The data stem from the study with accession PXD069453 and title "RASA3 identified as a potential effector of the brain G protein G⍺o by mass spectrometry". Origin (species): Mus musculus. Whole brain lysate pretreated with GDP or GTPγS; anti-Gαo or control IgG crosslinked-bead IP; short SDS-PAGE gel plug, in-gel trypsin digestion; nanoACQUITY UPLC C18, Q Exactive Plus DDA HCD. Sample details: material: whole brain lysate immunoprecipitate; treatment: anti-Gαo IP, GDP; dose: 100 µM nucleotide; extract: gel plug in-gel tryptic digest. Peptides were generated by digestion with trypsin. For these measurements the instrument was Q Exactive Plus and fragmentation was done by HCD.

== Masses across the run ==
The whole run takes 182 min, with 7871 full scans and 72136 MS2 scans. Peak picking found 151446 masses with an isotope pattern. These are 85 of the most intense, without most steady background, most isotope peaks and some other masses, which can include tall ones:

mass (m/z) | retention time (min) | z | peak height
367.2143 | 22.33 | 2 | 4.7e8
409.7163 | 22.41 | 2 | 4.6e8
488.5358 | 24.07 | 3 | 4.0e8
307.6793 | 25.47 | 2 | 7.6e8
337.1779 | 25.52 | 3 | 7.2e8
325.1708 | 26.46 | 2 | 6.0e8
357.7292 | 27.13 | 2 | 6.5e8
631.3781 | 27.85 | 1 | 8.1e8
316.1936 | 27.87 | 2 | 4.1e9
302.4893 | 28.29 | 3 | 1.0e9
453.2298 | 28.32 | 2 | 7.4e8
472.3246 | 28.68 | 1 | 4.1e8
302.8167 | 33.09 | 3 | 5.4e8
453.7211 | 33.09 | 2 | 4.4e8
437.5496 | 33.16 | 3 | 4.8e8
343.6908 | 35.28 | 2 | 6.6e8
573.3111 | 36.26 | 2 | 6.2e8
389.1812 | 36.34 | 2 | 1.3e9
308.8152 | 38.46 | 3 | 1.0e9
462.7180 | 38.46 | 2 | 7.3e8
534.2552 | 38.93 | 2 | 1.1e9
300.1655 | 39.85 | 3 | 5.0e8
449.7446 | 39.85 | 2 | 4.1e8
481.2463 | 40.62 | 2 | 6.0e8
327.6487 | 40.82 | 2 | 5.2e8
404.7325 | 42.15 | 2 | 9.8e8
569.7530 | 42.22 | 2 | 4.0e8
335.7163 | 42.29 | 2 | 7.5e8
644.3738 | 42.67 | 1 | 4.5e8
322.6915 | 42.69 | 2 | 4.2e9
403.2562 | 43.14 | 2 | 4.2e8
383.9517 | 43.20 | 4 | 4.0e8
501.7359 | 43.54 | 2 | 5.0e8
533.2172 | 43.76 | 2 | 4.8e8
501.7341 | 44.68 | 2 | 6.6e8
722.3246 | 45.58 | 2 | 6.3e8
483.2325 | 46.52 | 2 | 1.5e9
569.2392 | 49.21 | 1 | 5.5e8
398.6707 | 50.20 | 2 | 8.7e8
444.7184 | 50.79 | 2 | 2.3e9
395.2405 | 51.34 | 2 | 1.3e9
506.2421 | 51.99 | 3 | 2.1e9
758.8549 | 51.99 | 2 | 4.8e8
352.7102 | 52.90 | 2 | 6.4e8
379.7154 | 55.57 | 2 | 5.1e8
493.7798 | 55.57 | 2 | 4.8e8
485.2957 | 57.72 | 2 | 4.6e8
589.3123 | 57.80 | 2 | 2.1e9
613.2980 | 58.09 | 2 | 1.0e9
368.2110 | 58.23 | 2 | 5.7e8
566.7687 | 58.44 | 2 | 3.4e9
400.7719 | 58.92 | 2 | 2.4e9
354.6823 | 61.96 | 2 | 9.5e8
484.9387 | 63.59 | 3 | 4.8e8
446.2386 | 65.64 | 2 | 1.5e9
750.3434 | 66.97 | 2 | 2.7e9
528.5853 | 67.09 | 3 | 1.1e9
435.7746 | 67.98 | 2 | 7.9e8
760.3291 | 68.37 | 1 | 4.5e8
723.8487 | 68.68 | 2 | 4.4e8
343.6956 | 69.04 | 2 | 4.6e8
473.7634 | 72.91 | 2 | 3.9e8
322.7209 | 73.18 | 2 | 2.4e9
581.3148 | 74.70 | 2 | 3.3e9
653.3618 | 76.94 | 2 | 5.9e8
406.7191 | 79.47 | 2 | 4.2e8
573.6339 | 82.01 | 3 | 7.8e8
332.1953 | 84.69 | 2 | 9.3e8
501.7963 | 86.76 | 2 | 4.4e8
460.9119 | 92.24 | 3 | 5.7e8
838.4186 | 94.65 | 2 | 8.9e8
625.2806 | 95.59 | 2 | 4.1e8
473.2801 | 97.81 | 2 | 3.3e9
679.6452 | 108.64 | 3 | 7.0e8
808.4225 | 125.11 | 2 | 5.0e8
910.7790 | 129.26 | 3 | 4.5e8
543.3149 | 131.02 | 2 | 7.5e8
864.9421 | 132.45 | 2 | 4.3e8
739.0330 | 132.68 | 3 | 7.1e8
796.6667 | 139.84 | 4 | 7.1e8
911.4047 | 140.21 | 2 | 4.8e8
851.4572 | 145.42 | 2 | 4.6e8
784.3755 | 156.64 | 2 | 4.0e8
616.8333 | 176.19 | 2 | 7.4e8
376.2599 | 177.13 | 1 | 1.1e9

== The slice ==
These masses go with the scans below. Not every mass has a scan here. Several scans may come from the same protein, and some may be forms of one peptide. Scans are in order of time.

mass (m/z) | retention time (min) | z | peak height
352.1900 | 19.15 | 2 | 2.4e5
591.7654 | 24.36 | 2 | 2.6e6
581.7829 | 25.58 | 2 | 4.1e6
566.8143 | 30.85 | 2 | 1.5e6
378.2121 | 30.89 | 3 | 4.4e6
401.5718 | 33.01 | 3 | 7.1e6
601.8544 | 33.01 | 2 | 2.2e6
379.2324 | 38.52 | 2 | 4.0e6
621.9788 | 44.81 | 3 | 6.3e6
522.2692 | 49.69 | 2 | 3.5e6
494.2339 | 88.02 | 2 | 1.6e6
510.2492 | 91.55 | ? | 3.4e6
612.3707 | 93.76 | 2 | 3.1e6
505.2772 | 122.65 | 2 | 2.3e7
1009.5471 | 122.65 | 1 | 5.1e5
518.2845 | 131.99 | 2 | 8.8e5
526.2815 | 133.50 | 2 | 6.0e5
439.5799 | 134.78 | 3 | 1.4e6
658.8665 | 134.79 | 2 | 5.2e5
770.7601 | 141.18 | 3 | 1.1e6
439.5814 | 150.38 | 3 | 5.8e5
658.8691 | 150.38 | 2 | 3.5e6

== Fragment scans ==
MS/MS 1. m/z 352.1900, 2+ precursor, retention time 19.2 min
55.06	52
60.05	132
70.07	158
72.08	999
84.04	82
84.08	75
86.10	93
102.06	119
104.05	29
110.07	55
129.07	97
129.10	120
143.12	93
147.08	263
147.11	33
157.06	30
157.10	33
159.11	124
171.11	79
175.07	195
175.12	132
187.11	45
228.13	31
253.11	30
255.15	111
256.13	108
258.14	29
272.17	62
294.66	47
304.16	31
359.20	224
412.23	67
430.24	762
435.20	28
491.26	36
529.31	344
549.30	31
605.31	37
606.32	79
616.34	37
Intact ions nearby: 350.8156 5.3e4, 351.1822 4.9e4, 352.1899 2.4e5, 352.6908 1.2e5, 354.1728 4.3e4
Possible sequences: {"SSVASPR": "99%"}
From: Microtubule-associated protein 2 (Map2, P20357)
Peak assignments: 72.08: imm V; 430.24: y4; 529.31: y5; 147.08: a2; 359.20: y3; 175.07: b2; 70.07: imm P; 175.12: y1; 60.05: a1; 159.11: internal SV-CO; 255.15: y2-NH3; 256.13: b3-H2O; 143.12: internal VA-CO; 171.11: internal VA; 412.23: y4-H2O; 272.17: y2; 187.11: internal SV; 616.34: y6; 157.06: b2-H2O; 258.14: internal SVA

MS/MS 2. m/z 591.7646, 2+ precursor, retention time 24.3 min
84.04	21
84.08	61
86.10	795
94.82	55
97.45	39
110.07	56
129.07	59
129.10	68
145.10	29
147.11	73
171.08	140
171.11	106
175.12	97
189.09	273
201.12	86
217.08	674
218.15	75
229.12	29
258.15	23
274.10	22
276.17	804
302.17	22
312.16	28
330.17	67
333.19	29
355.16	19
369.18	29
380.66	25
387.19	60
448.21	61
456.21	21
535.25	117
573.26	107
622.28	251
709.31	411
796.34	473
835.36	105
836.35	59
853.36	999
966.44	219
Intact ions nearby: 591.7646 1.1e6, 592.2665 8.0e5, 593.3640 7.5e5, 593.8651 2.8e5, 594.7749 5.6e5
Possible sequences: {"TDLGSSSSGDTR": "99%"}
From: G protein-regulated inducer of neurite outgrowth 1 (Gprin1, Q3UNH4)
Peak assignments: 853.36: y9; 276.17: y2; 86.10: imm L/I; 217.08: b2; 796.34: y8; 709.31: y7; 189.09: a2; 622.28: y6; 966.44: y10; 535.25: y5; 171.11: internal LG; 835.36: y9-H2O; 175.12: y1; 201.12: internal DL-CO; 330.17: b3; 448.21: y4; 387.19: b4; 369.18: b4-H2O; 229.12: internal DL; 312.16: b3-H2O; 258.15: internal LGS; 274.10: internal GDT; 302.17: a3; 456.21: b5-H2O; 355.16: y7++

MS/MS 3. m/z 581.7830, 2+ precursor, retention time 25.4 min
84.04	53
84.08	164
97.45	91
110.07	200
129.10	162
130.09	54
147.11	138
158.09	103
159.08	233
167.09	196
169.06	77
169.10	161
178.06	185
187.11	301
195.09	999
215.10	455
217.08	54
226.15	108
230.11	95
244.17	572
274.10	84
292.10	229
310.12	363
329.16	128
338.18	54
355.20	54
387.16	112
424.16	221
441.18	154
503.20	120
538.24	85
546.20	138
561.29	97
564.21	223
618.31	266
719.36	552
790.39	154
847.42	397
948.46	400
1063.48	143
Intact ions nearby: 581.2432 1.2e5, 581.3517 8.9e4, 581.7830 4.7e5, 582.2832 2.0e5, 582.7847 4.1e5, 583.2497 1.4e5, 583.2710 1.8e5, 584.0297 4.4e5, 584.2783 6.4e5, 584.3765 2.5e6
Possible sequences: {"VDTGATGSTEPK": "99%"}
From: G protein-regulated inducer of neurite outgrowth 1 (Gprin1, Q3UNH4)
Peak assignments: 244.17: y2; 719.36: y7; 215.10: b2; 948.46: y10; 847.42: y9; 187.11: a2; 618.31: y6; 159.08: internal TG; 84.08: imm K-NH3; 129.10: y1-H2O; 790.39: y8; 1063.48: y11; 147.11: y1; 226.15: y2-H2O; 561.29: y5; 230.11: internal TGA; 274.10: internal DTG; 130.09: y1-NH3; 217.08: internal DT; 355.20: y3-H2O; 84.04: imm E-H2O

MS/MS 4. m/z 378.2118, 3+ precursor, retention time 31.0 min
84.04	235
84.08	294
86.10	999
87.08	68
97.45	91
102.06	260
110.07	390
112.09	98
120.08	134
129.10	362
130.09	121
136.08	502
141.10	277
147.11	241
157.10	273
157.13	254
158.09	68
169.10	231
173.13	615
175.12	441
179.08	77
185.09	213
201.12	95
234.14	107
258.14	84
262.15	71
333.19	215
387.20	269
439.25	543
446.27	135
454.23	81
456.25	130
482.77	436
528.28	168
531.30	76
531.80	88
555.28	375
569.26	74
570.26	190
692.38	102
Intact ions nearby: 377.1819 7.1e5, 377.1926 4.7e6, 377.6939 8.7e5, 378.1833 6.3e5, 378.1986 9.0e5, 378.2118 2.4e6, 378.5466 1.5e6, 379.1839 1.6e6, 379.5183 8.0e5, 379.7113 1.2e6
Possible sequences: {"APSPAPRPPSR": "99%"}
From: G protein-regulated inducer of neurite outgrowth 1 (Gprin1, Q3UNH4)
Peak assignments: 439.25: y8++; 175.12: y1; 482.77: y9++; 141.10: a2; 169.10: b2; 456.25: y4; 692.38: y6-NH3; 112.09: imm R-NH3; 531.80: y10++ 13C; 531.30: y10++; 262.15: y2; 158.09: y1-NH3

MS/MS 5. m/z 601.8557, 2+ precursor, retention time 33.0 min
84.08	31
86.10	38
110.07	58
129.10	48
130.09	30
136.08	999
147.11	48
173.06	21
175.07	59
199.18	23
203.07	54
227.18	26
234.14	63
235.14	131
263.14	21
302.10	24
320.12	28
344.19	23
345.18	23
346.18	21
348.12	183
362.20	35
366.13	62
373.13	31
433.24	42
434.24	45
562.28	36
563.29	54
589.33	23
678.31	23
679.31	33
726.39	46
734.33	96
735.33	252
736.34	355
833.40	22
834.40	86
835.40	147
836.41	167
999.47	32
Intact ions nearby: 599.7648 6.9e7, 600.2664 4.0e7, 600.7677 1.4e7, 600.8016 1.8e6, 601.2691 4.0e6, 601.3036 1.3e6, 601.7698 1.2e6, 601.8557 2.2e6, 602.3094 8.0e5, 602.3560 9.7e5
Possible sequences: {"ILLHHAANSVK": "90%"}
From: Succinate-semialdehyde dehydrogenase, mitochondrial (Aldh5a1, Q8BWF0)
Peak assignments: 110.07: imm H; 147.11: y1; 129.10: y1-H2O; 726.39: y7; 86.10: imm L/I; 84.08: imm K-NH3; 130.09: y1-NH3; 227.18: b2; 199.18: a2; 589.33: y6

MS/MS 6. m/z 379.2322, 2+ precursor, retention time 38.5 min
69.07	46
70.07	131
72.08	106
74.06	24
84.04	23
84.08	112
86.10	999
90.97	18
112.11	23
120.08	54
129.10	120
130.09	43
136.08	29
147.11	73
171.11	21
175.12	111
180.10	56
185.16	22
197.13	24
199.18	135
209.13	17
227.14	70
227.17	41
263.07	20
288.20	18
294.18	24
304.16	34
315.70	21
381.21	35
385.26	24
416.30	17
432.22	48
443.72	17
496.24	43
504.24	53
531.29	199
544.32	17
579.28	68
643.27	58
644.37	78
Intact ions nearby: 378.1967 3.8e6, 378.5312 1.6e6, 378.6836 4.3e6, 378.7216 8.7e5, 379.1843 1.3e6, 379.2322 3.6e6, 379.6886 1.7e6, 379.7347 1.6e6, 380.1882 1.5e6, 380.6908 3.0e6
Possible sequences: {"ILGADLR": "15%", "IIGADLR": "15%"}
From: tRNA wybutosine-synthesizing protein 4 (Lcmt2, Q8BYR1), if the peptide is right
Peak assignments (top candidate): 86.10: imm L/I; 531.29: y5; 199.18: a2; 175.12: y1; 644.37: y6; 227.17: b2; 171.11: internal LG; 288.20: y2

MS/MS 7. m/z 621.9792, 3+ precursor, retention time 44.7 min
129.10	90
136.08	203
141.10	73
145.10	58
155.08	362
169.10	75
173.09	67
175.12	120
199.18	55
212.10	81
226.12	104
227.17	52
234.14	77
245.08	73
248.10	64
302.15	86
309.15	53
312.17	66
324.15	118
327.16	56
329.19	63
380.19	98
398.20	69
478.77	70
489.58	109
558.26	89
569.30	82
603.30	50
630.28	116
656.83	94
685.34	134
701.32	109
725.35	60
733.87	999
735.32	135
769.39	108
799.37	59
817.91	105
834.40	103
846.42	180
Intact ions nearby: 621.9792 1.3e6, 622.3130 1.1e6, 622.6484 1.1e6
Possible sequences: unassigned

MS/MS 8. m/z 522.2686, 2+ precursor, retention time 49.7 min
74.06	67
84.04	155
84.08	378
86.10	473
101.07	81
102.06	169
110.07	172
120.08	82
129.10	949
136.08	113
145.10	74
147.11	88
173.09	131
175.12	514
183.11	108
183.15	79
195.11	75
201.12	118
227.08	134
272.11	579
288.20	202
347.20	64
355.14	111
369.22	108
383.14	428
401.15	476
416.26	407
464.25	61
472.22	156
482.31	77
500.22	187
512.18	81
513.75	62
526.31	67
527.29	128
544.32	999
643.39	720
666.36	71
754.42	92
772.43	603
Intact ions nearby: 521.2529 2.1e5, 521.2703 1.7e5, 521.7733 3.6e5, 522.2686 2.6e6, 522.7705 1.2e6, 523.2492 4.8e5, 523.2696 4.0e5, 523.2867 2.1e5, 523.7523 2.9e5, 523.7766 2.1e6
Possible sequences: {"C[Pyro-carbamidomethyl]KEVQQIR": "75%"}
From: Microtubule-associated protein 1 light chain 3 alpha (Map1lc3a, Q91VR7), if the peptide is right
Peak assignments: 544.32: y4; 643.39: y5; 772.43: y6; 272.11: b2; 175.12: y1; 401.15: b3; 86.10: imm L/I; 383.14: b3-H2O; 416.26: y3; 84.08: imm K-NH3; 288.20: y2; 500.22: b4; 102.06: imm E; 472.22: a4; 84.04: imm E-H2O; 527.29: y4-NH3; 754.42: y6-H2O; 101.07: imm Q; 526.31: y4-H2O; 513.75: prec-NH3++

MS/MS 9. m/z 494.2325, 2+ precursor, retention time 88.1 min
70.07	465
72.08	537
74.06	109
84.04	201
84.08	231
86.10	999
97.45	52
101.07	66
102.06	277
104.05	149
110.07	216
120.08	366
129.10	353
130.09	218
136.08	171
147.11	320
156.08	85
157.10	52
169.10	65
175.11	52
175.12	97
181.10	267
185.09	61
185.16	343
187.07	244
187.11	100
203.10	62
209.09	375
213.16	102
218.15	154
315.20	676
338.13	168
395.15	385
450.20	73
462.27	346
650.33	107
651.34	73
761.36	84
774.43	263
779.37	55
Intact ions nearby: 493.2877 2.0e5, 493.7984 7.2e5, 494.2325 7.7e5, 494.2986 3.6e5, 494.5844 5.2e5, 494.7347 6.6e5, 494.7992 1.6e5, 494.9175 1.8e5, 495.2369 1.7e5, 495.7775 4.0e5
Possible sequences: {"[Gln->pyro-Glu]-QPEGMFPAK": "99%"}
From: G protein-regulated inducer of neurite outgrowth 1 (Gprin1, Q3UNH4)
Peak assignments: 315.20: y3; 70.07: imm P; 395.15: b4; 209.09: b2; 120.08: imm F; 129.10: y1-H2O; 462.27: y4; 147.11: y1; 102.06: imm E; 181.10: a2; 187.07: internal EG; 84.08: imm K-NH3; 130.09: y1-NH3; 84.04: a1; 338.13: b3; 218.15: y2; 104.05: imm M; 650.33: y6; 761.36: y7-H2O; 101.07: imm Q; 169.10: internal PA; 779.37: y7

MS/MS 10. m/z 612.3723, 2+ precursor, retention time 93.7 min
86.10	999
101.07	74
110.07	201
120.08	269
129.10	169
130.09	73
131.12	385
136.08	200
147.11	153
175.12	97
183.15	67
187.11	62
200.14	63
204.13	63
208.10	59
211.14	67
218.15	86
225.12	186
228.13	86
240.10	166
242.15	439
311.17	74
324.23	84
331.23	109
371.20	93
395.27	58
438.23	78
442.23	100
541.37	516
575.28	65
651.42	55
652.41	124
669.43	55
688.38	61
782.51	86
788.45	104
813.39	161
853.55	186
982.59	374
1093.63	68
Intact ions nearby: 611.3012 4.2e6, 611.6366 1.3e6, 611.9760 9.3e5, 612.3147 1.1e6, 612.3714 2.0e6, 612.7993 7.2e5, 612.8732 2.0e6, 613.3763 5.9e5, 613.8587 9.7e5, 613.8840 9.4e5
Possible sequences: {"LQEALQPILAK": "99%"}
From: Regulator of G-protein signaling 14 (Rgs14, P97492)
Peak assignments: 86.10: imm L/I; 541.37: y5; 242.15: b2; 982.59: y9; 853.55: y8; 225.12: b2-NH3; 129.10: y1-H2O; 147.11: y1; 652.41: y6-NH3; 331.23: y3; 442.23: b4; 371.20: b3; 218.15: y2; 782.51: y7; 324.23: internal PIL; 101.07: imm Q; 130.09: y1-NH3; 1093.63: y10-NH3; 211.14: internal PI; 183.15: internal PI-CO; 200.14: y2-H2O; 395.27: internal PILA; 669.43: y6

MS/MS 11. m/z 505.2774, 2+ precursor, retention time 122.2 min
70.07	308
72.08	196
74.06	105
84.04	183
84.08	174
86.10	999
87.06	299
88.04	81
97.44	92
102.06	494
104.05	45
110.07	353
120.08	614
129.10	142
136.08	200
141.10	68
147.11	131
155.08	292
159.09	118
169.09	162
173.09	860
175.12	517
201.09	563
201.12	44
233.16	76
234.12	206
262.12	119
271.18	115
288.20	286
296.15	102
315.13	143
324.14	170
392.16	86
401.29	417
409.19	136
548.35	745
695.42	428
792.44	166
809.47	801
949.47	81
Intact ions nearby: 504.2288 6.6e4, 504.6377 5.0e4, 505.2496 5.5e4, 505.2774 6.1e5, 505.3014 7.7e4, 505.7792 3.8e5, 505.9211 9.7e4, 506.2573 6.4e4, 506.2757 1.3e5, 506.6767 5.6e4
Possible sequences: {"AENFFILR": "99%"}
From: Actin-related protein 2/3 complex subunit 4 (Arpc4, P59999)
Peak assignments: 86.10: imm L/I; 173.09: a2; 809.47: y6; 548.35: y4; 120.08: imm F; 201.09: b2; 175.12: y1; 102.06: imm E; 695.42: y5; 401.29: y3; 87.06: imm N; 288.20: y2; 234.12: internal NF-CO; 84.04: imm E-H2O; 792.44: y6-NH3; 315.13: b3; 409.19: internal NFF; 262.12: internal NF; 271.18: y2-NH3

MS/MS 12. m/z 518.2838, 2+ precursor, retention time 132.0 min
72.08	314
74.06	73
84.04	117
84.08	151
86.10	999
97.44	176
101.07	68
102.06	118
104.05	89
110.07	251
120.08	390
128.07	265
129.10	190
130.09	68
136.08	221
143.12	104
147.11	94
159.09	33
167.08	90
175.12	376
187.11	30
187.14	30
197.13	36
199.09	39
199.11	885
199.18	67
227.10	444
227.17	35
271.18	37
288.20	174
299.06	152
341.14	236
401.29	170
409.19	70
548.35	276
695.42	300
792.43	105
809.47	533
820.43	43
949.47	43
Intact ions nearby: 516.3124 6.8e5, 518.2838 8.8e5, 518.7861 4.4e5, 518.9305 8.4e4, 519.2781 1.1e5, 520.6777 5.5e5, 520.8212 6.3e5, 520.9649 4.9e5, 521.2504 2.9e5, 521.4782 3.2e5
Relative to scan 11, the neutral mass is about 26.01 Da heavier. Shared peaks include that scan's y1, y2, y3, y4, y5 and y6. Shifted by that mass: scan 11's b2 to 227.10, b3 to 341.14.
Possible sequences: {"[Delta:H(2)C(2)]-AENFFILR": "85%"}
From: Actin-related protein 2/3 complex subunit 4 (Arpc4, P59999)
Peak assignments: 86.10: imm L/I; 199.11: a2; 809.47: y6; 227.10: b2; 120.08: imm F; 175.12: y1; 695.42: y5; 548.35: y4; 341.14: b3; 288.20: y2; 401.29: y3; 102.06: imm E; 84.04: imm E-H2O; 792.43: y6-NH3; 409.19: internal NFF; 199.18: internal IL-CO; 271.18: y2-NH3; 227.17: internal IL

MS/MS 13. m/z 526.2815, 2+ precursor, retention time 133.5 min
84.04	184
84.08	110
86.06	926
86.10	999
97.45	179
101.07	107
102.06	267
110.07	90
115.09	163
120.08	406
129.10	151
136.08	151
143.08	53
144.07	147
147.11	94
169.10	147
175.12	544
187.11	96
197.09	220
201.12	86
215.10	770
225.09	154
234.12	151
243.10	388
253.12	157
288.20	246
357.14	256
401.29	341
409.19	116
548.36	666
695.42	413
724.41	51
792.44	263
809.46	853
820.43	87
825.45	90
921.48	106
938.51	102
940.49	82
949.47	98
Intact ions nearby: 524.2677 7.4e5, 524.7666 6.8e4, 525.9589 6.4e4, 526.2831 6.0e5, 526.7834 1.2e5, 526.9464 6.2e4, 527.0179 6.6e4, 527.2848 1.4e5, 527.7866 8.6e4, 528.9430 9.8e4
Compared with scan 11, this peptide measures about 42.01 Da heavier. Recurring here: scan 11's y1, y2, y3, y4, y5 and y6. Moved by the same mass: scan 11's b2 to 243.10, b3 to 357.14.
Possible sequences: {"[Acetyl]-AENFFILR": "85%"}
From: Actin-related protein 2/3 complex subunit 4 (Arpc4, P59999)
Peak assignments: 86.10: imm L/I; 86.06: a1; 809.46: y6; 215.10: a2; 548.36: y4; 175.12: y1; 695.42: y5; 120.08: imm F; 243.10: b2; 401.29: y3; 102.06: imm E; 792.44: y6-NH3; 357.14: b3; 288.20: y2; 84.04: imm E-H2O; 225.09: b2-H2O; 409.19: internal NFF; 921.48: y7-NH3; 938.51: y7

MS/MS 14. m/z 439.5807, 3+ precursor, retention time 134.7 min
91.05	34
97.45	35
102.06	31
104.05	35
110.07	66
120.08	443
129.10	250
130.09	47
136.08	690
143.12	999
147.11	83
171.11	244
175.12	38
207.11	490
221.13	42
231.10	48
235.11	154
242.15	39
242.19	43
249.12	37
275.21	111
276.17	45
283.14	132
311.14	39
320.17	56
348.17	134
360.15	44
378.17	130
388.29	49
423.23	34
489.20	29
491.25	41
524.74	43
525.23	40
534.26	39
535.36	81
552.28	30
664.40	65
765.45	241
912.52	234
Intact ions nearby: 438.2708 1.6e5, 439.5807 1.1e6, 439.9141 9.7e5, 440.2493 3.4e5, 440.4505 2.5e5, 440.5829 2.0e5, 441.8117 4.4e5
Possible sequences: {"GLAYFTEFLKK": "99%"}
From: Regulator of G-protein signaling 14 (Rgs14, P97492)
Peak assignments: 143.12: a2; 136.08: imm Y; 207.11: internal AY-CO; 120.08: imm F; 129.10: y1-H2O; 171.11: b2; 765.45: y6; 912.52: y7; 235.11: internal AY; 283.14: internal YF-CO; 378.17: internal FTE; 275.21: y2; 147.11: y1; 535.36: y4; 664.40: y5; 388.29: y3; 231.10: internal TE; 130.09: y1-NH3; 360.15: internal FTE-H2O; 242.19: internal LK; 221.13: internal FT-CO; 491.25: internal TEFL; 525.23: internal FTEF; 242.15: b3; 311.14: internal YF; 249.12: internal FT; 102.06: imm E; 552.28: b5

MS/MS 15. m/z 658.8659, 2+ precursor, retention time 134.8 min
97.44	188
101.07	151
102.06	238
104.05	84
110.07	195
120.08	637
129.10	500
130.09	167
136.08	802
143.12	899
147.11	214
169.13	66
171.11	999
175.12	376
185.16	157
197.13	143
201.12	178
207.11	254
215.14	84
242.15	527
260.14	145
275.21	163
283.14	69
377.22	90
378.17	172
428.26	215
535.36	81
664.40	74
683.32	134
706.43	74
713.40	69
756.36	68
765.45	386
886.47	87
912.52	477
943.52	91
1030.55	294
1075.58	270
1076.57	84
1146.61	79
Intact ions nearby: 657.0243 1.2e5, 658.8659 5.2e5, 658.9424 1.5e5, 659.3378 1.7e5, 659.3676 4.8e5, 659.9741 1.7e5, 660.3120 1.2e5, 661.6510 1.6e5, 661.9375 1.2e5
Same neutral mass as scan 14, in a different charge state and at about the same time. Shared peaks include scan 14's b2, b3, y1, y2, y4, y5, y6 and y7.
Possible sequences: {"GLAYFTEFLKK": "99%"}
From: Regulator of G-protein signaling 14 (Rgs14, P97492)
Peak assignments: 171.11: b2; 143.12: a2; 136.08: imm Y; 120.08: imm F; 242.15: b3; 129.10: y1-H2O; 912.52: y7; 765.45: y6; 1075.58: y8; 102.06: imm E; 147.11: y1; 378.17: internal FTE; 130.09: y1-NH3; 275.21: y2; 535.36: y4; 1146.61: y9; 664.40: y5

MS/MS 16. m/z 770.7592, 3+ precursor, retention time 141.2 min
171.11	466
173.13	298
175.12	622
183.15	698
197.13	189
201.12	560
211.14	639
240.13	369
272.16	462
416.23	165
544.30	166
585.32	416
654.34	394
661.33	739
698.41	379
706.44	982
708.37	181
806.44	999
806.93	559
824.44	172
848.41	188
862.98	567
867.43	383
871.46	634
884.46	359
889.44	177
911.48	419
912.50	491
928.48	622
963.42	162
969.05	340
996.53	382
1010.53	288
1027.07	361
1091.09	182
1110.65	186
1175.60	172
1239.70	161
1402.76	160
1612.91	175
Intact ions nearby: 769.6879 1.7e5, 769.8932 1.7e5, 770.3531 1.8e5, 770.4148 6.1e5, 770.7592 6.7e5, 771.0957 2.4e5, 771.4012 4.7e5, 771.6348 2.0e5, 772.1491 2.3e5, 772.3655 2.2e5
Possible sequences: {"KEDLVLPEFLQLPSQRPGSR picked at isotope +1": "90%"}
From: Regulator of G-protein signaling 14 (Rgs14, P97492)
Peak assignments: 806.44: y14++; 175.12: y1; 862.98: y15++; 912.50: y16++; 585.32: b5; 867.43: y8-NH3; 698.41: b6; 240.13: b2-H2O; 884.46: y8; 969.05: y17++; 1091.09: y19++; 416.23: y4

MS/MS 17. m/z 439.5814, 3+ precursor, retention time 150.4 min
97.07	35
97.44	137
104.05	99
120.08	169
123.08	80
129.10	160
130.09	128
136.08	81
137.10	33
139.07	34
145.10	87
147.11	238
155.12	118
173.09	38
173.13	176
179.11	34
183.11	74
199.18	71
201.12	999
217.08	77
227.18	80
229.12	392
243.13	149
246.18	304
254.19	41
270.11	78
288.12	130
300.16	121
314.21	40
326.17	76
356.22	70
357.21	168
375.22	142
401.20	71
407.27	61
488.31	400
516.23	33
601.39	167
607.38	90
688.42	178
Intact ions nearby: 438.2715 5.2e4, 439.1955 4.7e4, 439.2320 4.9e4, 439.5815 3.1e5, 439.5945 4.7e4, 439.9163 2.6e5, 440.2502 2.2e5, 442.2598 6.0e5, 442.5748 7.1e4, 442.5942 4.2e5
Possible sequences: {"DLATDLSLIEVK": "99%"}
From: Microtubule-associated protein 2 (Map2, P20357)
Peak assignments: 201.12: a2; 488.31: y4; 229.12: b2; 246.18: y2; 147.11: y1; 688.42: y6; 357.21: y3-H2O; 601.39: y5; 129.10: y1-H2O; 243.13: internal IE; 375.22: y3; 288.12: internal ATD; 130.09: y1-NH3; 300.16: b3; 145.10: internal AT-CO; 227.18: internal LI; 270.11: internal ATD-H2O; 217.08: internal TD; 199.18: internal LI-CO; 401.20: b4; 356.22: internal LIE; 314.21: internal LSL; 173.09: internal AT; 516.23: b5

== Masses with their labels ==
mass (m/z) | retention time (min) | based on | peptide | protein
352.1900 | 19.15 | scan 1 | SSVASPR | Map2
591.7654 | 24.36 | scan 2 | TDLGSSSSGDTR | Gprin1
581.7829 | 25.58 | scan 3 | VDTGATGSTEPK | Gprin1
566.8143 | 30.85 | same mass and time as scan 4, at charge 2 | APSPAPRPPSR | Gprin1
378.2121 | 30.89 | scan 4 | APSPAPRPPSR | Gprin1
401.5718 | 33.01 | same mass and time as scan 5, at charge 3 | ILLHHAANSVK | Aldh5a1
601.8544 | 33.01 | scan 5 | ILLHHAANSVK | Aldh5a1
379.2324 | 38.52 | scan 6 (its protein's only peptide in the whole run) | ILGADLR (only a guess) | Lcmt2, if the peptide is right (rests on one peptide)
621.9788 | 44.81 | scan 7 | unassigned | -
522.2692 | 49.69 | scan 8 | C[Pyro-carbamidomethyl]KEVQQIR (uncertain) | Map1lc3a, if the peptide is right
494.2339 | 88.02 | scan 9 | [Gln->pyro-Glu]-QPEGMFPAK | Gprin1
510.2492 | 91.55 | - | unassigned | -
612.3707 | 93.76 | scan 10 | LQEALQPILAK | Rgs14
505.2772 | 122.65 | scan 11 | AENFFILR | Arpc4
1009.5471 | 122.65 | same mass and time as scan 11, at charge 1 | AENFFILR | Arpc4
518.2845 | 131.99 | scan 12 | [Delta:H(2)C(2)]-AENFFILR | Arpc4
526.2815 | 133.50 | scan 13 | [Acetyl]-AENFFILR | Arpc4
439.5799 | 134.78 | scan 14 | GLAYFTEFLKK | Rgs14
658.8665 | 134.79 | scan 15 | GLAYFTEFLKK | Rgs14
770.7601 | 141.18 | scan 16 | KEDLVLPEFLQLPSQRPGSR picked at isotope +1 | Rgs14
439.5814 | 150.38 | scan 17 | DLATDLSLIEVK | Map2
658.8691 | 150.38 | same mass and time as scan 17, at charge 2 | DLATDLSLIEVK | Map2

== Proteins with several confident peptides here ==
- Scans 1 and 17: 2 peptides of Microtubule-associated protein 2 (Map2, P20357). These scans cover residues 909-920 and 1787-1793 of its 1828 residues.
- Scans 2, 3, 4 and 9: 4 peptides of G protein-regulated inducer of neurite outgrowth 1 (Gprin1, Q3UNH4). These scans cover residues 334-342, 428-439, 551-562 and 762-772 of its 932 residues.
- Scans 10, 14, 15 and 16: 3 peptides of Regulator of G-protein signaling 14 (Rgs14, P97492). These scans cover residues 77-87, 398-408 and 524-543 of its 547 residues.